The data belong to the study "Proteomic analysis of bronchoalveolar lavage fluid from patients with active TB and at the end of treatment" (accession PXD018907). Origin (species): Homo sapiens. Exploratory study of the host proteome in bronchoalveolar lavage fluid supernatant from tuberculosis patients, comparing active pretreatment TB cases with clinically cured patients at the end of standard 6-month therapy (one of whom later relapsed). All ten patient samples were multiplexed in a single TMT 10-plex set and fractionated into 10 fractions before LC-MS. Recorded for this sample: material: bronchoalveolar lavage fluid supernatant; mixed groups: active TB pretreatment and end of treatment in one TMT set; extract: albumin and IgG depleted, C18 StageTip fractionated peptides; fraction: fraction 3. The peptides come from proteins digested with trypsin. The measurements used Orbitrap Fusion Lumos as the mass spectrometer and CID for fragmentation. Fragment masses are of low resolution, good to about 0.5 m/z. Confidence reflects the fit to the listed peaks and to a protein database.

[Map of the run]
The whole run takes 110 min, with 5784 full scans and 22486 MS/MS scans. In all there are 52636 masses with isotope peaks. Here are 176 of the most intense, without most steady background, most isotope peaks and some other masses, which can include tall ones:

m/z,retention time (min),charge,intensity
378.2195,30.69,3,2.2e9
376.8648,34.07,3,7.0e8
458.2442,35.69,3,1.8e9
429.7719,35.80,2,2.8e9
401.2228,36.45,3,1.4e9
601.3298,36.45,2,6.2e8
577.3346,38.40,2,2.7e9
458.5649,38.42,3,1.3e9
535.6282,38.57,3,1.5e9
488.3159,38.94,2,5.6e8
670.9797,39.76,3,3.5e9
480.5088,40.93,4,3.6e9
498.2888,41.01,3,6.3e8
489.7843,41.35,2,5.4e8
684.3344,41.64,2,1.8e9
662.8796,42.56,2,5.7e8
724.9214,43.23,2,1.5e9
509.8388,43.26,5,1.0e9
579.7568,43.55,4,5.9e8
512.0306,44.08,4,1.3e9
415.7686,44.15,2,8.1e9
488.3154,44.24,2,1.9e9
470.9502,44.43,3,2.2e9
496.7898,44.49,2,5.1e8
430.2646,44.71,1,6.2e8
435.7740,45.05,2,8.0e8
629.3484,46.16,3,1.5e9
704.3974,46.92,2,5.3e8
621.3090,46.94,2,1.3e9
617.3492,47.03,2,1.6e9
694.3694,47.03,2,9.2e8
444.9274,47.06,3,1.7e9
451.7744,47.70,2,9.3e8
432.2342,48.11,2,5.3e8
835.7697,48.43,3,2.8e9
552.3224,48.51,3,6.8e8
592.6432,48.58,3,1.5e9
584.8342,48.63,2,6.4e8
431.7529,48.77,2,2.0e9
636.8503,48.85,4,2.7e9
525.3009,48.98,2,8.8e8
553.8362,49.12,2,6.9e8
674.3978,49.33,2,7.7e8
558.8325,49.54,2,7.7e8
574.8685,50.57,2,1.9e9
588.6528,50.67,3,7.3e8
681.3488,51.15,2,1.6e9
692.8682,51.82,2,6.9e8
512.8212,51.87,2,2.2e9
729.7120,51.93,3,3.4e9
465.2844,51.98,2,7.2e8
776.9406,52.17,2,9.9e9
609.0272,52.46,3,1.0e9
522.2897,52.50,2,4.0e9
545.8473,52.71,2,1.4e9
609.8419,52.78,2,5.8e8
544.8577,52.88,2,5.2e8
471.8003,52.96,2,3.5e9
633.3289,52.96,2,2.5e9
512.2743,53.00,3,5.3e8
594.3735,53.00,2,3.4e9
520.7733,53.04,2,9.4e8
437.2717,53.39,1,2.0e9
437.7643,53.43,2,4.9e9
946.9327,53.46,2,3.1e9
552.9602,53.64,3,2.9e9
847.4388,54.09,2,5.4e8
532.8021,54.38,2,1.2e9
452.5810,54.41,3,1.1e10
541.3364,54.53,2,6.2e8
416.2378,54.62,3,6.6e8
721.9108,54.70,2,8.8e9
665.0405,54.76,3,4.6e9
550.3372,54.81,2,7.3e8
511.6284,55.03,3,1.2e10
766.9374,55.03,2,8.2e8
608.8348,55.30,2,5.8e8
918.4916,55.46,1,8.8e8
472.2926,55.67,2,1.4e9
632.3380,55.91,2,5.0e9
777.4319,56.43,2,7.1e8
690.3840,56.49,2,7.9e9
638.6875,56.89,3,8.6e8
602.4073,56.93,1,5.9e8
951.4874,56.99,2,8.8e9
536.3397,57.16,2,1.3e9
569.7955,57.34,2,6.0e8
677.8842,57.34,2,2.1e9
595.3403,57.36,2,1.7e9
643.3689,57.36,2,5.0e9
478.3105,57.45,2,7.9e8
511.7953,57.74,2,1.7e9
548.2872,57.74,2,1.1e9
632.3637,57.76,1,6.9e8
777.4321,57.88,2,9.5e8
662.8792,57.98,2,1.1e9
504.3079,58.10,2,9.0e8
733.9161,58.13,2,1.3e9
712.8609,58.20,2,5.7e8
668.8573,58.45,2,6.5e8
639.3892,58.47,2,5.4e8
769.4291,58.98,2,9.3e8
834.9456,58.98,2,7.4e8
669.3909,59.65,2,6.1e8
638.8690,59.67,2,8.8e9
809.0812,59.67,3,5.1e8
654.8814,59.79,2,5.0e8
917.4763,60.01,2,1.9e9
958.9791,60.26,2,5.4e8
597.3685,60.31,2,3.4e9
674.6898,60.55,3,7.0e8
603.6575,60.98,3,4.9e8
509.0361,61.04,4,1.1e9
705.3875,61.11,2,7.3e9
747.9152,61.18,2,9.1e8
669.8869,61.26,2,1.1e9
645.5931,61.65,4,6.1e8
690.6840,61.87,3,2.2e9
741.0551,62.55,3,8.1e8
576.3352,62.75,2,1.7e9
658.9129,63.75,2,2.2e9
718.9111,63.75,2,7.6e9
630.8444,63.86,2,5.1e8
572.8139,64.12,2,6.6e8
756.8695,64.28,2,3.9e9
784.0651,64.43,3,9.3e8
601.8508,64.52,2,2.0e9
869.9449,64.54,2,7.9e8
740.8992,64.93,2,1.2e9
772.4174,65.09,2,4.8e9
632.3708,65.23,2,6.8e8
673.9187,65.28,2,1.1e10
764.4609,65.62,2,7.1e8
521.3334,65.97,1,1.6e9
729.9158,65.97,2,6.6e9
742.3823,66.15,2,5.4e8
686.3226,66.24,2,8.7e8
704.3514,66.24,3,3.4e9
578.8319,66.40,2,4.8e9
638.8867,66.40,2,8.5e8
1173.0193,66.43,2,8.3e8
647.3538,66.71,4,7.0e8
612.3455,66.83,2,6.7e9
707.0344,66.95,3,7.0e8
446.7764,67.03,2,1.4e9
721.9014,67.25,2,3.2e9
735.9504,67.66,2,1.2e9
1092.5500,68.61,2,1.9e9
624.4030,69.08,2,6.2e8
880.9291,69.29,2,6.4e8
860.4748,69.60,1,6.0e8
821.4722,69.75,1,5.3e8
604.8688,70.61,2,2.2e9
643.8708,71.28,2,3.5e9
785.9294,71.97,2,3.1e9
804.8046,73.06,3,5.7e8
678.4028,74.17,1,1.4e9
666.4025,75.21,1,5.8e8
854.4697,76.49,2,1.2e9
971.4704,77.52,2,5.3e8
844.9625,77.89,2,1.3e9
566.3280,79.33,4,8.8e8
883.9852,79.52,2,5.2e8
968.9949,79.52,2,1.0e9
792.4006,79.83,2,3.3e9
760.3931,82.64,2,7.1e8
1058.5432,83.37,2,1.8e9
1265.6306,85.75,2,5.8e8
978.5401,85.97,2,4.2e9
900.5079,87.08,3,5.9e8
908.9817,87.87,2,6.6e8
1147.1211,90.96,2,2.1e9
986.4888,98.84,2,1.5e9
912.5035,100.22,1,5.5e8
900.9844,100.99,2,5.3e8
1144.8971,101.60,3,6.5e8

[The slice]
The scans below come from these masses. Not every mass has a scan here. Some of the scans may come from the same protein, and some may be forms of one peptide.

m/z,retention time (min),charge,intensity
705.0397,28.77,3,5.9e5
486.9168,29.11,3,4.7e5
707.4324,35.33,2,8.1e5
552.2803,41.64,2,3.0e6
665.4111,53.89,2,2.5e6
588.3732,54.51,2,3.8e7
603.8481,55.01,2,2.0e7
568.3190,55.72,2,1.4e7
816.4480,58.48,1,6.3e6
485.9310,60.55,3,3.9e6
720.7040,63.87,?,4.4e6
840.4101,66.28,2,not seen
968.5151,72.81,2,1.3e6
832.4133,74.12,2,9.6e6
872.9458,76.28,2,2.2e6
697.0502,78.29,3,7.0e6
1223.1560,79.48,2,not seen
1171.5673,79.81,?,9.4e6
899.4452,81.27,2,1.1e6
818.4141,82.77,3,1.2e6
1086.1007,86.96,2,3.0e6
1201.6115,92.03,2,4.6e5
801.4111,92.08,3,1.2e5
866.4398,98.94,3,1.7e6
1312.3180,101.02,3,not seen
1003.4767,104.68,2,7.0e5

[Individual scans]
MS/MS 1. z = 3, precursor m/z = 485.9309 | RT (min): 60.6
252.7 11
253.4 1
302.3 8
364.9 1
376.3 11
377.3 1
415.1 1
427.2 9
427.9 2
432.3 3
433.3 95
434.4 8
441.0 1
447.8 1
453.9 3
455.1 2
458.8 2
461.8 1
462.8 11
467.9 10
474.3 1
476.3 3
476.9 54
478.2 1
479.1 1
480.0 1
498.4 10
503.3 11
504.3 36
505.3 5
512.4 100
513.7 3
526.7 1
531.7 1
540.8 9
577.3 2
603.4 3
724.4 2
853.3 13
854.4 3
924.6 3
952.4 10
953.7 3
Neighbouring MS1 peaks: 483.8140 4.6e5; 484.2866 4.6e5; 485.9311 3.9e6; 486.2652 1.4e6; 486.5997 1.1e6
Ion assignments: 512.4: b_9(2+) | 433.3: y_2 | 476.9: b_8(2+) | 504.3: y_3 | 853.3: b_7 | 252.7: y_3(2+) | 376.3: y_1 | 503.3: b_9-H2O(2+) | 952.4: b_8 | 467.9: b_8-H2O(2+) | 540.8: b_10(2+) | 427.2: b_7(2+) | 302.3: y_4(2+) | 434.4: y_2+i | 505.3: y_3+i | 854.4: b_7+i | 603.4: y_4 | 724.4: b_6 | 377.3: y_1+i
Possible identities:
- DAHLTWEVAGK(+229.16), secure, 99%

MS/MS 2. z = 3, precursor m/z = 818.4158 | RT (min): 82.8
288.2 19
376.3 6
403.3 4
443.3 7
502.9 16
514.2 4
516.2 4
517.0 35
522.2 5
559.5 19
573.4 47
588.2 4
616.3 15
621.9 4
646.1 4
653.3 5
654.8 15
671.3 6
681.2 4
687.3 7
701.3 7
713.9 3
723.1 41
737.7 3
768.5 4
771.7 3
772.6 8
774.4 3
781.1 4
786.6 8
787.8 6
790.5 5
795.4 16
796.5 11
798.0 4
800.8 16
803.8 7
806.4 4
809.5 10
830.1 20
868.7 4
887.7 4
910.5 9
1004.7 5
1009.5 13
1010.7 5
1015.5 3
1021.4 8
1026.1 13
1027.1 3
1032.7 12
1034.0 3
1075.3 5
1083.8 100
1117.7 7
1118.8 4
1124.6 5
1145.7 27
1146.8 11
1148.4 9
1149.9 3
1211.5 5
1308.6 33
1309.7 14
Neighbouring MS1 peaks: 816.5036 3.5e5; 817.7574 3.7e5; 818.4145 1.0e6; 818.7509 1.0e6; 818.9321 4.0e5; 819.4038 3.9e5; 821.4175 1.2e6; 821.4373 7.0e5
Ion assignments: 1083.8: b_17(2+) or y_18(2+) | 573.4: b_8(2+) | 723.1: b_11(2+) | 517.0: b_7(2+) | 1308.6: y_11 | 1145.7: b_8 | 830.1: b_13(2+) | 288.2: y_2 | 795.4: y_6 | 654.8: y_11(2+) | 1309.7: y_11+i | 1026.1: b_16(2+) | 1009.5: y_8 | 1032.7: b_7 | 1146.8: b_8+i | 910.5: y_7 | 772.6: b_12(2+) | 1117.7: a_8 | 443.3: b_2 | 1211.5: y_10 | 1124.6: y_9 | 1010.7: y_8+i | 653.3: b_4 | 621.9: b_9(2+) | 681.2: y_5 | 403.3: y_3 | 713.9: b_11-H2O(2+) | 1015.5: b_7-NH3
Possible identities:
- (+229.16)-GRPITMFIPSDVDNYDDIR, secure, 99%

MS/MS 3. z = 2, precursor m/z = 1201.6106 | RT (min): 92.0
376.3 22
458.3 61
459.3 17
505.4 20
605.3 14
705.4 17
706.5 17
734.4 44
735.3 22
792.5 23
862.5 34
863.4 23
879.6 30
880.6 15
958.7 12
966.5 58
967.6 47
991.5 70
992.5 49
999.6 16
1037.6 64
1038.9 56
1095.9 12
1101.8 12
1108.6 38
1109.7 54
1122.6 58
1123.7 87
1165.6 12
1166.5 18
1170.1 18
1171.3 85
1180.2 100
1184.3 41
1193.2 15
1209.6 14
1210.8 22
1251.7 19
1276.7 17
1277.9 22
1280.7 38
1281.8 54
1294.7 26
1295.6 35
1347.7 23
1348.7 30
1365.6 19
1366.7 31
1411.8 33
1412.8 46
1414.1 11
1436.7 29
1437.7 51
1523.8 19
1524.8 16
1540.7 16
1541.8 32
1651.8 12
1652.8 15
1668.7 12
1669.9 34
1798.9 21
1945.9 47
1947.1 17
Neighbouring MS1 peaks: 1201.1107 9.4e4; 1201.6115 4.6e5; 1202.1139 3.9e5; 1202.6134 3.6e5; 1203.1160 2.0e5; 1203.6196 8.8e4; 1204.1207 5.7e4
Ion assignments: 991.5: b_6 | 1037.6: y_8 | 458.3: b_2 | 1122.6: b_7 | 966.5: y_7 | 992.5: b_6+i | 734.4: b_4 | 1280.7: y_11 | 1108.6: y_9 | 862.5: b_5 | 1411.8: y_12 | 1348.7: b_10-NH3 | 879.6: y_6 | 1436.7: b_11 | 1294.7: b_9 | 792.5: y_5 | 1347.7: b_10-H2O | 863.4: b_5+i | 376.3: y_1 | 735.3: b_4+i | 505.4: y_2 | 1365.6: b_10 | 1523.8: b_12 | 705.4: y_4 | 1276.7: b_9-H2O | 459.3: b_2+i | 1540.7: y_13 | 1524.8: b_12+i | 880.6: y_6+i | 1652.8: y_14-NH3+i | 605.3: b_3 | 1209.6: y_10 | 1651.8: y_14-NH3 | 1165.6: a_8 | 1668.7: y_14
Possible identities:
- (+229.16)-LDFEQEMATAASSSSLEK(+229.16), secure, 99%

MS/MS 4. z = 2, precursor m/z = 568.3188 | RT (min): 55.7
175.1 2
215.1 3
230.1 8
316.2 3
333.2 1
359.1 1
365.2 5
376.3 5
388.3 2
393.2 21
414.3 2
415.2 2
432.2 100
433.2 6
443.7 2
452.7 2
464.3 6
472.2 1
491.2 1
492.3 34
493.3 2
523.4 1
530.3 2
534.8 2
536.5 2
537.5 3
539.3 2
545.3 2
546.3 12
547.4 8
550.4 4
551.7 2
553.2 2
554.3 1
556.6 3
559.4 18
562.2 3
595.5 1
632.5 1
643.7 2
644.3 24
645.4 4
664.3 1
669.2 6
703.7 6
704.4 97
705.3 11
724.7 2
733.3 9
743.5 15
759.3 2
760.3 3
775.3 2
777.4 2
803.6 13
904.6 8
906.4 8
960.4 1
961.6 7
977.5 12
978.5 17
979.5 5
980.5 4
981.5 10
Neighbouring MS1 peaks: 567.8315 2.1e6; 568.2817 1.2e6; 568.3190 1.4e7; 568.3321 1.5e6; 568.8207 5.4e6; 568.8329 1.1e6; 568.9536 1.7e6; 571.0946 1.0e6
Ion assignments: 432.2: y_4 | 704.4: b_4 | 492.3: b_2 | 644.3: y_6 | 393.2: b_1 | 559.4: precursor-H2O(2+) | 743.5: y_7 | 803.6: b_5 | 705.3: b_4+i | 904.6: b_6 | 961.6: b_7 | 464.3: a_2 | 433.2: y_4+i | 365.2: a_1 | 645.4: y_6+i | 316.2: y_3-NH3 | 215.1: y_2-NH3 | 414.3: y_4-H2O | 493.3: b_2+i | 175.1: y_1
Possible identities:
- (+229.16)-YVPDVTGR, secure, 99%

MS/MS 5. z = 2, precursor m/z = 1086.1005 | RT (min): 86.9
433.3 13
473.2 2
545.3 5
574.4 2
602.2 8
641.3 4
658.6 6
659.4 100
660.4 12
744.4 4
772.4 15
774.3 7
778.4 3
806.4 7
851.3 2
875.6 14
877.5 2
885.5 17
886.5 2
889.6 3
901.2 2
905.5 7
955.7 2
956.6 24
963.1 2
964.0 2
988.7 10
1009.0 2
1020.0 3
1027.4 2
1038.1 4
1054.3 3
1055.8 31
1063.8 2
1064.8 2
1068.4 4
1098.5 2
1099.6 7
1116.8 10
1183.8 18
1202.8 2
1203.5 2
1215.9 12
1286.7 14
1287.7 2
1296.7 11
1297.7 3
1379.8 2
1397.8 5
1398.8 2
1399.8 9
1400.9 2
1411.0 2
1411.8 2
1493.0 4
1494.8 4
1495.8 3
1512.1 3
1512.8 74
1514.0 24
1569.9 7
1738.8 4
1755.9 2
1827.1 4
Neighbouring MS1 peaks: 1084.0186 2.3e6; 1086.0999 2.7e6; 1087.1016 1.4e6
Ion assignments: 659.4: y_4 or b_5 | 1512.8: y_12 or b_13 | 1055.8: b_9 | 956.6: b_8 | 1183.8: b_10 | 885.5: b_7 | 772.4: b_6 | 875.6: y_6 | 1286.7: y_10 | 433.3: y_2 | 1296.7: b_11 | 988.7: y_7 | 1116.8: y_8 | 1399.8: y_11 | 602.2: b_4 | 1569.9: y_13 | 1099.6: y_8-NH3 | 774.3: y_5 | 545.3: y_3-NH3 | 1397.8: b_12 | 1494.8: b_13-H2O | 1738.8: b_15 | 1827.1: y_16 | 744.4: a_6 | 1297.7: b_11+i | 886.5: b_7+i | 1400.9: y_11+i | 473.2: b_3 | 1755.9: y_15 | 1287.7: y_10+i | 1379.8: b_12-H2O | 1398.8: b_12+i | 574.4: a_4
Possible identities:
- (+229.16)-DAGEGLLAVQITDPEGK(+229.16), secure, 99%

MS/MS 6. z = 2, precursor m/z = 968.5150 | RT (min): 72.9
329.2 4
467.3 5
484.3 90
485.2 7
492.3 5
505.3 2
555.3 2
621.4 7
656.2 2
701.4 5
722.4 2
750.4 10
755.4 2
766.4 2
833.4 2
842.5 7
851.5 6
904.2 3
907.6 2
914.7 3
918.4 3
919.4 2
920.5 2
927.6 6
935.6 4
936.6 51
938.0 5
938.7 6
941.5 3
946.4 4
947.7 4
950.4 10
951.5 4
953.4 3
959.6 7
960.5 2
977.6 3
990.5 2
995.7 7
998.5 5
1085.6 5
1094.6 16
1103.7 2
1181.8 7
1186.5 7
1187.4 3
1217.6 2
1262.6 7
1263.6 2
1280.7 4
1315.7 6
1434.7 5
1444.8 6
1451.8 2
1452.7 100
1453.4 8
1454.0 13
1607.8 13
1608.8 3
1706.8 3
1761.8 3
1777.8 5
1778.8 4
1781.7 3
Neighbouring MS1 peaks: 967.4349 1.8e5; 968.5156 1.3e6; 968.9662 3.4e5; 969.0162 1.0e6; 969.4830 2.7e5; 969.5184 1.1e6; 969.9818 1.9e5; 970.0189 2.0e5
Ion assignments: 1452.7: b_12 | 484.3: y_4 | 1094.6: b_8 | 1607.8: y_15 | 750.4: b_4 | 1262.6: b_10-H2O | 842.5: y_8 | 959.6: precursor-H2O(2+) | 1181.8: b_9 | 621.4: b_3 | 485.2: y_4+i | 1444.8: y_14 | 1315.7: y_13 | 851.5: b_5 | 1085.6: y_11 | 492.3: b_2 | 1434.7: b_12-H2O | 467.3: y_4-NH3 | 329.2: b_1 | 1280.7: b_10 | 1608.8: y_15+i | 941.5: y_9 | 1761.8: b_15 | 977.6: b_7-H2O | 833.4: b_5-H2O | 722.4: a_4 | 920.5: b_6-H2O | 755.4: y_7 | 1263.6: b_10-H2O+i
Possible identities:
- (+229.16)-VYEETSGVSVGDPVLR, secure, 99%

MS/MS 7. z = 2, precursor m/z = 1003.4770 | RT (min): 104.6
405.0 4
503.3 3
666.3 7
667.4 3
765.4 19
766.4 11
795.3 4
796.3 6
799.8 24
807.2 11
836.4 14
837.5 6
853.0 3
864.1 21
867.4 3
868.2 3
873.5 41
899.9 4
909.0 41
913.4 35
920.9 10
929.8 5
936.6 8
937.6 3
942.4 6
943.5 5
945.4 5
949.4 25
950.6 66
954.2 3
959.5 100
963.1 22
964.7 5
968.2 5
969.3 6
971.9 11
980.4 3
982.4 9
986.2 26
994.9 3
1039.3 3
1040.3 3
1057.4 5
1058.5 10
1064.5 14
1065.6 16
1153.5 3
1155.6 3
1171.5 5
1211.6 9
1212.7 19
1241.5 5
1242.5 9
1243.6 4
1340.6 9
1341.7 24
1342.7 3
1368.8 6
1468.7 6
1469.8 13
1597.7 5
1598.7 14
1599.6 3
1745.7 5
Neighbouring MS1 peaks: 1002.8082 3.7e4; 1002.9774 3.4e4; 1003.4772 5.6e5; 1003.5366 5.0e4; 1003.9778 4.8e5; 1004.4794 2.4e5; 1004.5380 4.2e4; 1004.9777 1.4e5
Ion assignments: 949.4: b_6 | 765.4: b_4 | 836.4: b_5 | 1064.5: b_7 | 766.4: b_4+i | 1340.6: b_9 or y_12 | 1211.6: b_8 | 837.5: b_5+i | 942.4: y_8 | 1468.7: b_10 | 1057.4: y_9 | 1597.7: b_11 | 1241.5: y_11 | 795.3: y_7 | 1153.5: y_10-NH3 | 1040.3: y_9-NH3 | 503.3: b_2 | 1039.3: y_9-H2O
Possible identities:
- (+229.16)-LC(+57.02)YVALDFEQEM(+15.99)ATA, probable, 90%

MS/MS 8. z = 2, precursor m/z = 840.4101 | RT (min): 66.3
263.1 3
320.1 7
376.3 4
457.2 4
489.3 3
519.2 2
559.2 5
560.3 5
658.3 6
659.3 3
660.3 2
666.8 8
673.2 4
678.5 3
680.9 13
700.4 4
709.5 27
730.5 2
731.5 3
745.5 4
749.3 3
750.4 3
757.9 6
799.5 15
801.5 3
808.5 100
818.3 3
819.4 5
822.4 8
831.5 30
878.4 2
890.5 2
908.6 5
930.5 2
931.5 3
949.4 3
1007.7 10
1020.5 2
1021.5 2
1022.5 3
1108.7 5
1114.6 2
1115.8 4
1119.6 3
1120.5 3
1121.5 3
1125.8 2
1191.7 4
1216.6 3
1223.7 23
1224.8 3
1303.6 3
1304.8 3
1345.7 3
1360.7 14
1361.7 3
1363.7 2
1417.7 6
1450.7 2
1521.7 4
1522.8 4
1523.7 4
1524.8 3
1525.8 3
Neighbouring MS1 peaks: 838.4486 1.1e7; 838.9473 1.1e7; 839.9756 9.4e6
Ion assignments: 831.5: precursor-H2O(2+) | 709.5: b_11(2+) | 1223.7: b_9 | 1360.7: b_10 | 680.9: b_10(2+) | 1007.7: b_7 | 320.1: y_3 | 1417.7: b_11 | 1108.7: b_8 | 559.2: b_3 | 908.6: b_6 | 745.5: b_5 | 457.2: y_4 | 1224.8: b_9+i | 1022.5: y_9 | 1121.5: y_10 | 1361.7: b_10+i | 1345.7: y_12-H2O | 263.1: y_2 | 890.5: b_6-H2O | 1363.7: y_12
Possible identities:
- (+229.16)-SLEVSYVTDHGPM(+15.99), secure, 99%

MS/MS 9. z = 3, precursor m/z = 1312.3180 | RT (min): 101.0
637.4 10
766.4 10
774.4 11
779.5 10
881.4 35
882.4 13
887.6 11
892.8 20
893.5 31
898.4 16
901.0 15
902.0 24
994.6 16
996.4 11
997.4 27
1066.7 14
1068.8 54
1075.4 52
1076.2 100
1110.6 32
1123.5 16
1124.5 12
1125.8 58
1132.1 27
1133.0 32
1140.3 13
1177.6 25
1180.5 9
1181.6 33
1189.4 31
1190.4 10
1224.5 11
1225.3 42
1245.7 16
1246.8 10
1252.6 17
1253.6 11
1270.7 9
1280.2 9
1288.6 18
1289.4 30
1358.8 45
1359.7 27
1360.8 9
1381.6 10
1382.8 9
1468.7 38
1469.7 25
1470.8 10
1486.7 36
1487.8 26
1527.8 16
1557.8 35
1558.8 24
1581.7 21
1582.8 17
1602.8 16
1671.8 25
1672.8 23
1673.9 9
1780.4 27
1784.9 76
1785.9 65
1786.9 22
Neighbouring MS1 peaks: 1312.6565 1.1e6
Ion assignments: 1075.4: y_16(2+) | 1358.8: b_11 | 1225.3: y_19(2+) | 1468.7: y_10 | 1486.7: b_12 | 881.4: y_5 | 1557.8: b_13 | 1189.4: y_18(2+) | 893.5: b_15(2+) | 1289.4: y_20(2+) | 1132.1: y_17(2+) | 1359.7: b_11+i | 1780.4: b_30(2+) | 1487.8: b_12+i | 1177.6: b_20(2+) | 1558.8: b_13+i | 1581.7: y_11 | 1252.6: y_8 | 1582.8: y_11+i | 1245.7: b_10 | 994.6: y_6 | 1527.8: b_26(2+) | 1123.5: y_7 | 882.4: y_5+i | 1124.5: y_7+i | 774.4: b_6 | 1253.6: y_8+i | 887.6: b_7 | 766.4: y_4 | 1246.8: b_10+i | 1381.6: y_9 | 637.4: y_3 | 1382.8: y_9+i | 1280.2: y_20-H2O(2+)
Possible identities:
- (+229.16)-SAGTVELDDQIQAN(+0.98)LPDEQVLSEEEIDENFK(+229.16), uncertain, 60%
- (+229.16)-SAGTVELDDQ(+0.98)IQANLPDEQVLSEEEIDENFK(+229.16), outside chance, 20%
- (+229.16)-SAGTVELDDQIQ(+0.98)ANLPDEQVLSEEEIDENFK(+229.16), outside chance, 10%
The fragments leave the site open.

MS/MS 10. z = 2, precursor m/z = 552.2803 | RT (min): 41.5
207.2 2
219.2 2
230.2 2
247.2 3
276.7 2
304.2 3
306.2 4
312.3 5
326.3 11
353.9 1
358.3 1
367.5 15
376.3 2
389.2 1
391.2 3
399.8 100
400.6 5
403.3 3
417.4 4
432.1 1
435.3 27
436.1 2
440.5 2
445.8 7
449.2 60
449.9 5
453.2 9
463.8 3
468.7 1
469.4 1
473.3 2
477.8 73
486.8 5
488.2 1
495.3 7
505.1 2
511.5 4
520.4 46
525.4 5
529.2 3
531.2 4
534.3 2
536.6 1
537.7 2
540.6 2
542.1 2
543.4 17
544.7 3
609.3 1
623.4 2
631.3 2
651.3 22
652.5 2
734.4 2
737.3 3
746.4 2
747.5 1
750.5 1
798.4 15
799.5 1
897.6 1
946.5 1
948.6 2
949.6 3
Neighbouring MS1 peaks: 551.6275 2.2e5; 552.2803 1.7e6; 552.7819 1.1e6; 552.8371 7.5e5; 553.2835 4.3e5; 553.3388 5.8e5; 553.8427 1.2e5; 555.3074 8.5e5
Ion assignments: 399.8: b_5(2+) | 477.8: b_7(2+) | 449.2: b_6(2+) | 651.3: b_4 | 543.4: precursor-H2O(2+) | 798.4: b_5 | 326.3: b_4(2+) | 453.2: y_4 | 495.3: b_2 | 306.2: y_3 | 737.3: y_7 | 652.5: b_4+i | 799.5: b_5+i
Possible identities:
- (+229.16)-HQGVM(+15.99)VGM, secure, 99%

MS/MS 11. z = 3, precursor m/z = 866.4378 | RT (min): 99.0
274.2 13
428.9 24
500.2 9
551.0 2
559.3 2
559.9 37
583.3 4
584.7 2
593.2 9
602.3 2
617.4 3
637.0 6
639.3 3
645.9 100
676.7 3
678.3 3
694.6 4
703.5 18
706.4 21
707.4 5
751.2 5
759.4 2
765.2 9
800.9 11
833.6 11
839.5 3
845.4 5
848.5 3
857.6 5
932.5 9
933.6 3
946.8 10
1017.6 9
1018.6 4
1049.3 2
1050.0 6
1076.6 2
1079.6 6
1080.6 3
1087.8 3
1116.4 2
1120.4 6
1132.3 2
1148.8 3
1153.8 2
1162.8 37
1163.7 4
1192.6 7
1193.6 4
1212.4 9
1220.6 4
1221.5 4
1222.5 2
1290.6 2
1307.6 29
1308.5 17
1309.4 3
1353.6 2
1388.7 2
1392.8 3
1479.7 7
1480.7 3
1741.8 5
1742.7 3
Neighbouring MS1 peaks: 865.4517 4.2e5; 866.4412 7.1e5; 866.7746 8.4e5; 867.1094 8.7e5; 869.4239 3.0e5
Ion assignments: 645.9: y_11(2+) | 1162.8: b_18(2+) | 559.9: y_9(2+) | 1307.6: b_9 | 428.9: y_7(2+) | 706.4: b_4 | 703.5: y_12(2+) | 1308.5: b_9+i | 274.2: y_2 | 833.6: y_14(2+) | 946.8: y_16(2+) | 932.5: b_6 | 1212.4: b_19(2+) | 500.2: y_4 | 593.2: b_3 | 1192.6: b_8 | 1479.7: b_11 | 637.0: y_11-H2O(2+) | 1079.6: b_7 | 707.4: b_4+i | 1741.8: b_13 | 1193.6: b_8+i | 1480.7: b_11+i | 1742.7: b_13+i | 839.5: y_7-NH3 | 617.4: y_10(2+) | 1080.6: b_7+i | 933.6: b_6+i | 639.3: y_5-NH3 | 678.3: a_4 | 1076.6: y_18(2+)
Possible identities:
- (+229.16)-ESFLPEFIN(+0.98)GDFDSIRPEVR, secure, 99%

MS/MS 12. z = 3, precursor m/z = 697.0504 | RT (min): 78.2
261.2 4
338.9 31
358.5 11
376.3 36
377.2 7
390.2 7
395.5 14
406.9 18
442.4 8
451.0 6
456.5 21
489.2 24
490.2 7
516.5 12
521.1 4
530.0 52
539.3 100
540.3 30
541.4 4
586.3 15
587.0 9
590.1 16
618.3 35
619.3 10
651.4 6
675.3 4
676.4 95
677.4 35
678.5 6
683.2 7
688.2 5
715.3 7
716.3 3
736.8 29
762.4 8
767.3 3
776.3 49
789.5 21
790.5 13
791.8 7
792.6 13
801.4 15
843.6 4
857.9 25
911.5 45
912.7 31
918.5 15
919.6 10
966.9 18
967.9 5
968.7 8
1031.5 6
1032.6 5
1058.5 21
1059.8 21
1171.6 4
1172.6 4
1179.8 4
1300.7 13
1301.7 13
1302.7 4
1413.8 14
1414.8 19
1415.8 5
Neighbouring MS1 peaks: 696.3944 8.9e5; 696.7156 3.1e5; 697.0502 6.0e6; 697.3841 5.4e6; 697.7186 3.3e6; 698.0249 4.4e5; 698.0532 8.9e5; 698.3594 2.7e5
Ion assignments: 539.3: y_2 | 676.4: y_3 | 530.0: b_8(2+) | 776.3: b_12(2+) | 911.5: b_7 | 376.3: y_1 | 618.3: b_4 | 677.4: y_3+i | 338.9: y_3(2+) | 540.3: y_2+i | 736.8: y_10(2+) | 857.9: b_13(2+) | 489.2: b_3 | 1058.5: b_8 | 789.5: y_4 | 456.5: b_7(2+) | 406.9: b_6(2+) | 590.1: y_7(2+) | 918.5: y_5 | 801.4: y_11(2+) | 586.3: b_9(2+) | 395.5: y_4(2+) | 1413.8: b_11 | 790.5: y_4+i | 1300.7: b_10 | 516.5: y_6(2+) | 919.6: y_5+i | 619.3: b_4+i | 715.3: b_5 | 490.2: b_3+i | 377.2: y_1+i | 1031.5: y_6 | 688.2: y_9(2+) | 1032.6: y_6+i | 1171.6: b_9 | 716.3: b_5+i
Possible identities:
- (+229.16)-GSDEPPVFLEIHYK(+229.16), secure, 99%

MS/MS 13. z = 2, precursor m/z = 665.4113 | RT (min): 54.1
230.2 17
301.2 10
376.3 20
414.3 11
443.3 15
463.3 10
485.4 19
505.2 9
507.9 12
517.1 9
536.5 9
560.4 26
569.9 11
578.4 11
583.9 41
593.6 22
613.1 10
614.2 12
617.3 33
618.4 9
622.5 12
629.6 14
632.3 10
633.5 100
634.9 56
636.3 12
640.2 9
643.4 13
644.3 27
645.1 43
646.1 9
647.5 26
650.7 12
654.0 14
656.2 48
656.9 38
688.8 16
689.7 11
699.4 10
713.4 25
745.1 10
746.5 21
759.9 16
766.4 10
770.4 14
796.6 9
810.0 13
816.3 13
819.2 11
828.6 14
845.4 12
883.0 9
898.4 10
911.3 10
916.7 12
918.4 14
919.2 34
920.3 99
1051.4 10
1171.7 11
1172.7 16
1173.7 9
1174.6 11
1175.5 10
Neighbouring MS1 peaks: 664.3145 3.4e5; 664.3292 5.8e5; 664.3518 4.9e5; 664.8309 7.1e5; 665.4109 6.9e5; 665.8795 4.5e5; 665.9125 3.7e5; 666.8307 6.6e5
Ion assignments: 656.2: precursor-H2O(2+) | 617.3: y_4 | 560.4: y_3 | 713.4: b_5 | 746.5: y_5 | 376.3: y_1 | 485.4: b_3 | 770.4: b_6 | 916.7: y_7 | 845.4: y_6 | 414.3: b_2 | 301.2: b_1 | 463.3: y_2 | 618.4: y_4+i
Possible identities:
- (+229.16)-AIAVEGPSK(+229.16), secure, 99%

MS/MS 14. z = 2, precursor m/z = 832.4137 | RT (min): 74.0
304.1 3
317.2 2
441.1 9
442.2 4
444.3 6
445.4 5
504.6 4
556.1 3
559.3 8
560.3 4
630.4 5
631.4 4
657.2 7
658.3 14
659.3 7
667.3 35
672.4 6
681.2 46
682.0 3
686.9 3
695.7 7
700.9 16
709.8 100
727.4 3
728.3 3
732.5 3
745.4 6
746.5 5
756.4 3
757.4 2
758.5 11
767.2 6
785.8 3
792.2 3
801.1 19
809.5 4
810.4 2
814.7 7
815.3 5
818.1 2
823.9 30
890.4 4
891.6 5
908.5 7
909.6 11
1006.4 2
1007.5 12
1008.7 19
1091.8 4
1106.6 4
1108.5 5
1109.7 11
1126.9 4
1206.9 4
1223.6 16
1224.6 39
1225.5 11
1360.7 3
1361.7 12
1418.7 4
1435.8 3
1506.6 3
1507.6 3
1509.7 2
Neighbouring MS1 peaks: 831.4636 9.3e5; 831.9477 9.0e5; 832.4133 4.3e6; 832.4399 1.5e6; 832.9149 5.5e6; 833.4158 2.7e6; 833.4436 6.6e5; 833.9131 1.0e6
Against scan 8, this peptide measures about 15.99 Da lighter. The peaks in common include that scan's b_5, b_6, b_7, b_8, b_9, b_10, b_10(2+) and b_11(2+). Moved by the same mass: scan 8's y_3 to 304.1, y_4 to 441.1, y_9 to 1006.4.
Ion assignments: 709.8: b_11(2+) | 681.2: b_10(2+) | 1223.6: b_9 | 658.3: b_4 | 1007.5: b_7 | 441.1: y_4 | 559.3: b_3 | 908.5: b_6 | 659.3: b_4+i | 657.2: y_6 | 745.4: b_5 | 630.4: a_4 | 1108.5: b_8 | 890.4: b_6-H2O | 442.2: y_4+i | 304.1: y_3 | 727.4: b_5-H2O | 556.1: y_5 | 756.4: y_7 | 1360.7: b_10 | 1006.4: y_9 | 317.2: b_1
Possible identities:
- (+229.16)-SLEVSYVTDHGPM, secure, 99%

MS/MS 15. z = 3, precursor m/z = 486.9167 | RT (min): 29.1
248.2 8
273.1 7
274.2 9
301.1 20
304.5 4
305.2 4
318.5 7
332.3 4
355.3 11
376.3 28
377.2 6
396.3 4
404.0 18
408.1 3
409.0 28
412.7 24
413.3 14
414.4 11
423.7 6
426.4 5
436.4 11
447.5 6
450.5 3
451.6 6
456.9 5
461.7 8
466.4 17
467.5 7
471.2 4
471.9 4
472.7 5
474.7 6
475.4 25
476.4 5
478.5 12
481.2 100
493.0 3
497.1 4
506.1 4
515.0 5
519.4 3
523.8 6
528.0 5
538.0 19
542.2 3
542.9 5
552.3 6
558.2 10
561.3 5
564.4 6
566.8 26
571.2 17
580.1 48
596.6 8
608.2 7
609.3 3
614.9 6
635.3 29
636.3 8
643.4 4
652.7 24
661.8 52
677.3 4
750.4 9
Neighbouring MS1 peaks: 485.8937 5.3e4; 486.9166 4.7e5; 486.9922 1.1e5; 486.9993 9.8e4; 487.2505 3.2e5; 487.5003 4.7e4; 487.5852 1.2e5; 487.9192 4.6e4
Ion assignments: 481.2: precursor-H2O(3+) | 661.8: y_9(2+) | 580.1: y_8(2+) | 635.3: y_3 | 376.3: y_1 | 475.4: y_2 | 412.7: b_7(2+) | 301.1: b_2 | 355.3: b_6(2+) | 750.4: y_4 | 636.3: y_3+i | 273.1: a_2 | 608.2: b_5 | 377.2: y_1+i | 476.4: y_2+i | 471.2: b_4 | 542.2: b_9(2+) | 609.3: b_5+i
Possible identities:
- HYLGHTDC(+57.02)VK(+229.16), secure, 99%

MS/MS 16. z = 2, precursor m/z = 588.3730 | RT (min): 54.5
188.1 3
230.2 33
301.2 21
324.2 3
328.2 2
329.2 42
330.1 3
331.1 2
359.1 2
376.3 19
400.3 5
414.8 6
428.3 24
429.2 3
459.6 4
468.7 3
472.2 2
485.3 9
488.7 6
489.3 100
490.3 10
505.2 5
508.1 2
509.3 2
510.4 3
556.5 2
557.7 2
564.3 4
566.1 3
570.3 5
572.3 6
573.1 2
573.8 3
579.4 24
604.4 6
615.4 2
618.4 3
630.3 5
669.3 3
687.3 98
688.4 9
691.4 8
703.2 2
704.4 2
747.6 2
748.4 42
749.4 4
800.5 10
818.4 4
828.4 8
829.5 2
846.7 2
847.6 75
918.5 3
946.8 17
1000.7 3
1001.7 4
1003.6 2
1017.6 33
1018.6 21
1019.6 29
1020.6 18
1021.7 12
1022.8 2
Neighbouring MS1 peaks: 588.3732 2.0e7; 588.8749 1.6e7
Ion assignments: 489.3: y_2 | 687.3: b_5 | 847.6: y_6 | 748.4: y_5 | 329.2: b_1 | 428.3: b_2 | 579.4: precursor-H2O(2+) | 301.2: a_1 | 376.3: y_1 | 490.3: y_2+i | 800.5: b_6 | 485.3: b_3 | 688.4: b_5+i | 691.4: y_4 | 572.3: b_4 | 604.4: y_3 | 400.3: a_2 | 749.4: y_5+i | 669.3: b_5-H2O | 429.2: b_2+i | 573.1: b_4+i | 472.2: y_2-NH3 | 359.1: y_1-NH3
Possible identities:
- (+229.16)-VVGSDLK(+229.16), secure, 99%

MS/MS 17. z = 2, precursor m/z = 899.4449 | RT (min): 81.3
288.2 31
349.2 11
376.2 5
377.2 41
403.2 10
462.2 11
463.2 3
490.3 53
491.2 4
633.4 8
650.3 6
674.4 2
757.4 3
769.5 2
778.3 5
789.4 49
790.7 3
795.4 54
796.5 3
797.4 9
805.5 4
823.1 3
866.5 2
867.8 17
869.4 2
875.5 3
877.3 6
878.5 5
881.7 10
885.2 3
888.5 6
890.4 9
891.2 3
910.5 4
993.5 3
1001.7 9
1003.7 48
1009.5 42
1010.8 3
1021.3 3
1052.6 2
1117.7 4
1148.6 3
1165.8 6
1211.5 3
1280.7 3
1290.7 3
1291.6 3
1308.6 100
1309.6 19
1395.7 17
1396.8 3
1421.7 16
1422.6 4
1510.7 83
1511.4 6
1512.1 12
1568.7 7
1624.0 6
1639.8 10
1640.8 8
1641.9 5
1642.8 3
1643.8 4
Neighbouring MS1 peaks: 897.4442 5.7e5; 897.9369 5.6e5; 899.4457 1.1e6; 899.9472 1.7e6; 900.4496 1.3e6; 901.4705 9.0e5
Relative to scan 2, this peptide measures about 655.35 Da lighter. Shared peaks include that scan's y_2, y_3, y_6, y_7, y_8, y_10 and y_11. Shifted by that mass: scan 2's b_7 to 377.2 (b_1 here), b_8 to 490.3 (b_2 here).
Ion assignments: 1308.6: y_11 | 1510.7: b_11 | 795.4: y_6 | 490.3: b_2 | 789.4: b_5 | 1003.7: b_7 | 1009.5: y_8 | 377.2: b_1 | 288.2: y_2 | 1309.6: y_11+i | 1395.7: b_10 | 1421.7: y_12 | 462.2: a_2 | 349.2: a_1 | 403.2: y_3 | 890.4: precursor-H2O(2+) | 888.5: b_6 | 778.3: y_6-NH3 | 491.2: b_2+i | 1422.6: y_12+i | 1117.7: b_8 | 910.5: y_7 | 1211.5: y_10 | 1290.7: y_11-H2O | 1396.8: b_10+i | 1280.7: b_9 | 796.5: y_6+i | 674.4: b_4
Possible identities:
- (+229.16)-FIPSDVDNYDDIR, secure, 99%

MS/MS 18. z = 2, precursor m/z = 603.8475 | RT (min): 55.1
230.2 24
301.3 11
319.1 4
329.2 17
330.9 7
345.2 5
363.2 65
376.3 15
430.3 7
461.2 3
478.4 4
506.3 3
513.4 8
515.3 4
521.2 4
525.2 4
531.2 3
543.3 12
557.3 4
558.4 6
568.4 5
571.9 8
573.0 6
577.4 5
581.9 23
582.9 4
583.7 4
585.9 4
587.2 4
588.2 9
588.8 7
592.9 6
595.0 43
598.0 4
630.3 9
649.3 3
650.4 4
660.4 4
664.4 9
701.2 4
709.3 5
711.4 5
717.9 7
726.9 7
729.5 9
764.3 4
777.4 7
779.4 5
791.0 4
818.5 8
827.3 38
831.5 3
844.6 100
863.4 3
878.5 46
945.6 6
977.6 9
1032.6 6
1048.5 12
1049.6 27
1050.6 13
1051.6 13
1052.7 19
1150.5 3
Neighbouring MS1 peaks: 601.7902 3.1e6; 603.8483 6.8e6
Ion assignments: 844.6: b_6 | 363.2: y_3 | 878.5: y_8 | 595.0: precursor-H2O(2+) | 329.2: b_1 | 543.3: b_3 | 301.3: a_1 | 630.3: b_4 | 664.4: y_6 | 729.5: b_5 | 777.4: y_7 | 430.3: b_2 | 1032.6: b_8 | 945.6: b_7 | 345.2: y_3-H2O | 711.4: b_5-H2O | 577.4: y_5 | 515.3: a_3 | 461.2: y_4-NH3
Possible identities:
- (+229.16)-VTISVDTSR, secure, 99%

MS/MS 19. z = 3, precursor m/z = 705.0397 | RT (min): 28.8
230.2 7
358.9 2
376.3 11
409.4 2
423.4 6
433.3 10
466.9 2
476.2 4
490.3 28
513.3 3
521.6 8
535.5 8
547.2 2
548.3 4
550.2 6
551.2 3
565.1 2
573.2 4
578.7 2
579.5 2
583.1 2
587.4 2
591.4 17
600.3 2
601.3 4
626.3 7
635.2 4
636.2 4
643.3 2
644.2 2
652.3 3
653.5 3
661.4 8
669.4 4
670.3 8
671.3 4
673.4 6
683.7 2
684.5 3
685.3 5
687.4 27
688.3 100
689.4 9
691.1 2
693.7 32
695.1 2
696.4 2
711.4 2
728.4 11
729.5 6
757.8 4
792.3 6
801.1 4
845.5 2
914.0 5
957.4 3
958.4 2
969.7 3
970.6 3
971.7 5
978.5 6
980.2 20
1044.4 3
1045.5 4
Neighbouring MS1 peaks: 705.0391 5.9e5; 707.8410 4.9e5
Ion assignments: 688.3: a_2 | 693.7: b_8(2+) | 591.4: y_10(2+) | 728.4: y_6 | 729.5: y_6+i | 957.4: y_8 | 1044.4: y_9 | 513.3: y_4 | 958.4: y_8+i | 600.3: y_5 | 845.5: b_3 | 587.4: b_1
Possible identities:
- (+229.16)-K(+229.16)EESHSNDQSPQIR, secure, 99%

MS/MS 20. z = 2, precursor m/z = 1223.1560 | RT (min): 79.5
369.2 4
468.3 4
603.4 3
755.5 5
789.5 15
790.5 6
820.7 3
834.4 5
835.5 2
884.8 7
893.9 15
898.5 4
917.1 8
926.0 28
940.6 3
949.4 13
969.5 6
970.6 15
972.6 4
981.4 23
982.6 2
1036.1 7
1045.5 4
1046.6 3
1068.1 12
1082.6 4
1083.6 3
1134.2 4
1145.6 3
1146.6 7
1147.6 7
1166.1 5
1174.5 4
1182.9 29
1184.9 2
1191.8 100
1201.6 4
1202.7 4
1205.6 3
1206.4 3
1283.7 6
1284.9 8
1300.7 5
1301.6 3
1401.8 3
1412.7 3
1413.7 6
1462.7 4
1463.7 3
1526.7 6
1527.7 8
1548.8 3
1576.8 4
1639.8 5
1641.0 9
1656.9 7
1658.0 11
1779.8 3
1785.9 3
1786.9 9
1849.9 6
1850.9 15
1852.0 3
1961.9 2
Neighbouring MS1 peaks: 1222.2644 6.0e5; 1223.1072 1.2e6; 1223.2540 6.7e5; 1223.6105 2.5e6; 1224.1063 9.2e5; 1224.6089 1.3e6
Ion assignments: 789.5: y_5 | 949.4: y_16-H2O(2+) | 1656.9: b_15 | 1413.7: b_13 | 790.5: y_5+i | 1300.7: b_12 | 1639.8: b_15-NH3 | 1201.6: b_11 | 1202.7: b_11+i | 1145.6: y_8 | 1301.6: b_12+i
Possible identities:
- (+229.16)-TAGAGTGEVEVVIQDPMGQK(+229.16), uncertain, 60%

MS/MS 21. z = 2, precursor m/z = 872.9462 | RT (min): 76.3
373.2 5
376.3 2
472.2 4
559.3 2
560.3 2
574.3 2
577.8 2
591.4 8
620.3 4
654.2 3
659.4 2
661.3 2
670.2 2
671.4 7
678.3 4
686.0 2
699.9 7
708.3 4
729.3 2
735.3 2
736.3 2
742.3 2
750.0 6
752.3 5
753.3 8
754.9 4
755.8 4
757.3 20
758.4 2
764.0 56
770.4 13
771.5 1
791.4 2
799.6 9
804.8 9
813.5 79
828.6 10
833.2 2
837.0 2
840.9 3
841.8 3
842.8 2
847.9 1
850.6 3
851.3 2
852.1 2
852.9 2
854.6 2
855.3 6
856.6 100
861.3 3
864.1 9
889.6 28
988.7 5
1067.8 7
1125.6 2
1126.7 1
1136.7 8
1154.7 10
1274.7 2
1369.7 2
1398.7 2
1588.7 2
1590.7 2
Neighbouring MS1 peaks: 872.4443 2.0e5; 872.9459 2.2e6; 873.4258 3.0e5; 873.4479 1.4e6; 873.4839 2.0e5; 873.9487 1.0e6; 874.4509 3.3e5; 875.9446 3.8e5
Ion assignments: 856.6: b_6 | 813.5: b_13(2+) | 764.0: b_12(2+) | 889.6: y_8 | 757.3: b_5 | 828.6: a_6 | 1154.7: b_9 | 804.8: b_13-H2O(2+) | 864.1: precursor-H2O(2+) | 591.4: y_5 | 1136.7: b_9-H2O | 1067.8: b_8 | 988.7: y_9 | 620.3: b_4 | 678.3: y_6 | 758.4: b_5+i
Possible identities:
- (+229.16)-FGGEHVPNSPFQVT, secure, 99%

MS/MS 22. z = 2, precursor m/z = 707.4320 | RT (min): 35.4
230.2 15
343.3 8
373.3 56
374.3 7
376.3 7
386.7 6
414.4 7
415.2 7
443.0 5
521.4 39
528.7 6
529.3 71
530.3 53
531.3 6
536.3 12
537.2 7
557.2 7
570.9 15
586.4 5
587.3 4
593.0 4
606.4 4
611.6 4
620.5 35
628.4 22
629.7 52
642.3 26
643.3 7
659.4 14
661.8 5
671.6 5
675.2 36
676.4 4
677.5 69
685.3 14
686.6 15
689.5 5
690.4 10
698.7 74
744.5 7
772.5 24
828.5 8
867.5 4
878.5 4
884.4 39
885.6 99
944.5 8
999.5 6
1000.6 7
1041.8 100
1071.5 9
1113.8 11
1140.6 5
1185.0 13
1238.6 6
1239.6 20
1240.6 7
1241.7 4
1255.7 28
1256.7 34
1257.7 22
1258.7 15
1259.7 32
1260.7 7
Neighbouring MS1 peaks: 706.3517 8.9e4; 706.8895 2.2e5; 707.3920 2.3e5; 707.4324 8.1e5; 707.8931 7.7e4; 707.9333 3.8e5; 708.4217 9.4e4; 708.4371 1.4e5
Ion assignments: 698.7: precursor-H2O(2+) | 373.3: y_3 | 521.4: b_6(2+) | 620.5: b_8(2+) | 642.3: y_6 | 772.5: b_3 | 1239.6: b_8 | 570.9: b_7(2+) | 1113.8: y_8 | 744.5: a_3 | 557.2: y_8(2+) | 643.3: y_6+i | 374.3: y_3+i | 415.2: b_2 | 1240.6: b_8+i | 1140.6: b_7
Possible identities:
- (+229.16)-ANK(+229.16)PGDVVR, favoured, 75%

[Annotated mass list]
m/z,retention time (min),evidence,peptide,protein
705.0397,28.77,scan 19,(+229.16)-K(+229.16)EESHSNDQSPQIR,EML4
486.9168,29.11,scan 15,HYLGHTDC(+57.02)VK(+229.16),EML4
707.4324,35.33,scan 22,(+229.16)-ANK(+229.16)PGDVVR (uncertain),"LAP3, if the peptide is right"
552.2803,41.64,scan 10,(+229.16)-HQGVM(+15.99)VGM,ACTB (or a close relative)
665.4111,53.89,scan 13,(+229.16)-AIAVEGPSK(+229.16),FLNA
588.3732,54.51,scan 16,(+229.16)-VVGSDLK(+229.16),Immunoglobulin delta heavy chain (P0DOX3) (or a close relative)
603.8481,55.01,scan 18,(+229.16)-VTISVDTSR,Immunoglobulin delta heavy chain (P0DOX3)
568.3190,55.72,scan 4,(+229.16)-YVPDVTGR,FLNA
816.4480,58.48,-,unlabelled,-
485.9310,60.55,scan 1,DAHLTWEVAGK(+229.16),Immunoglobulin delta heavy chain (P0DOX3) (or a close relative)
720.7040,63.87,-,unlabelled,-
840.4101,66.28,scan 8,(+229.16)-SLEVSYVTDHGPM(+15.99),Immunoglobulin delta heavy chain (P0DOX3) (or a close relative)
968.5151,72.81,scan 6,(+229.16)-VYEETSGVSVGDPVLR,ATP6V1A
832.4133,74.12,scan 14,(+229.16)-SLEVSYVTDHGPM,Immunoglobulin delta heavy chain (P0DOX3) (or a close relative)
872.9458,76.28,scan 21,(+229.16)-FGGEHVPNSPFQVT,FLNA
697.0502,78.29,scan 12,(+229.16)-GSDEPPVFLEIHYK(+229.16),LAP3
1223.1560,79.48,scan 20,(+229.16)-TAGAGTGEVEVVIQDPMGQK(+229.16) (uncertain),"FLNA, if the peptide is right"
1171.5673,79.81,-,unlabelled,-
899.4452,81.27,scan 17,(+229.16)-FIPSDVDNYDDIR,EML4
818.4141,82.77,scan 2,(+229.16)-GRPITMFIPSDVDNYDDIR,EML4
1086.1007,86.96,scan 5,(+229.16)-DAGEGLLAVQITDPEGK(+229.16),FLNA
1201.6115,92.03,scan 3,(+229.16)-LDFEQEMATAASSSSLEK(+229.16),ACTB (or a close relative)
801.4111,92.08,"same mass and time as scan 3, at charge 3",(+229.16)-LDFEQEMATAASSSSLEK(+229.16),ACTB (or a close relative)
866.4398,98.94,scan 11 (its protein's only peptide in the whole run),(+229.16)-ESFLPEFIN(+0.98)GDFDSIRPEVR,TPK1 (rests on one peptide)
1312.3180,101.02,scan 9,(+229.16)-SAGTVELDDQIQAN(+0.98)LPDEQVLSEEEIDENFK(+229.16) (site uncertain),CAPN1
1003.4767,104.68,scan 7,(+229.16)-LC(+57.02)YVALDFEQEM(+15.99)ATA,ACTB (or a close relative)

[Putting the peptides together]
- Scans 1, 8, 14, 16 and 18: 4 peptides of Immunoglobulin delta heavy chain (P0DOX3). These scans cover residues 69-77, 321-338 and 500-512 of its 512 residues. 3 of the peptides could also come from a close relative.
- Scans 2, 15, 17 and 19: 4 peptides of Echinoderm microtubule-associated protein-like 4 (EML4, Q9HC35). These scans cover residues 129-142, 233-251 and 304-313 of its 981 residues.
- Scans 3, 7 and 10: 3 peptides of Actin, cytoplasmic 1 (ACTB, P60709). These scans cover residues 40-47 and 216-238 of its 375 residues. Each could also come from a close relative.
- Scans 4, 5, 13 and 21: 4 peptides of Filamin-A (FLNA, P21333). These scans cover residues 1574-1590, 1608-1615, 1726-1739 and 2272-2280 of its 2647 residues. Scan 20 may belong here too.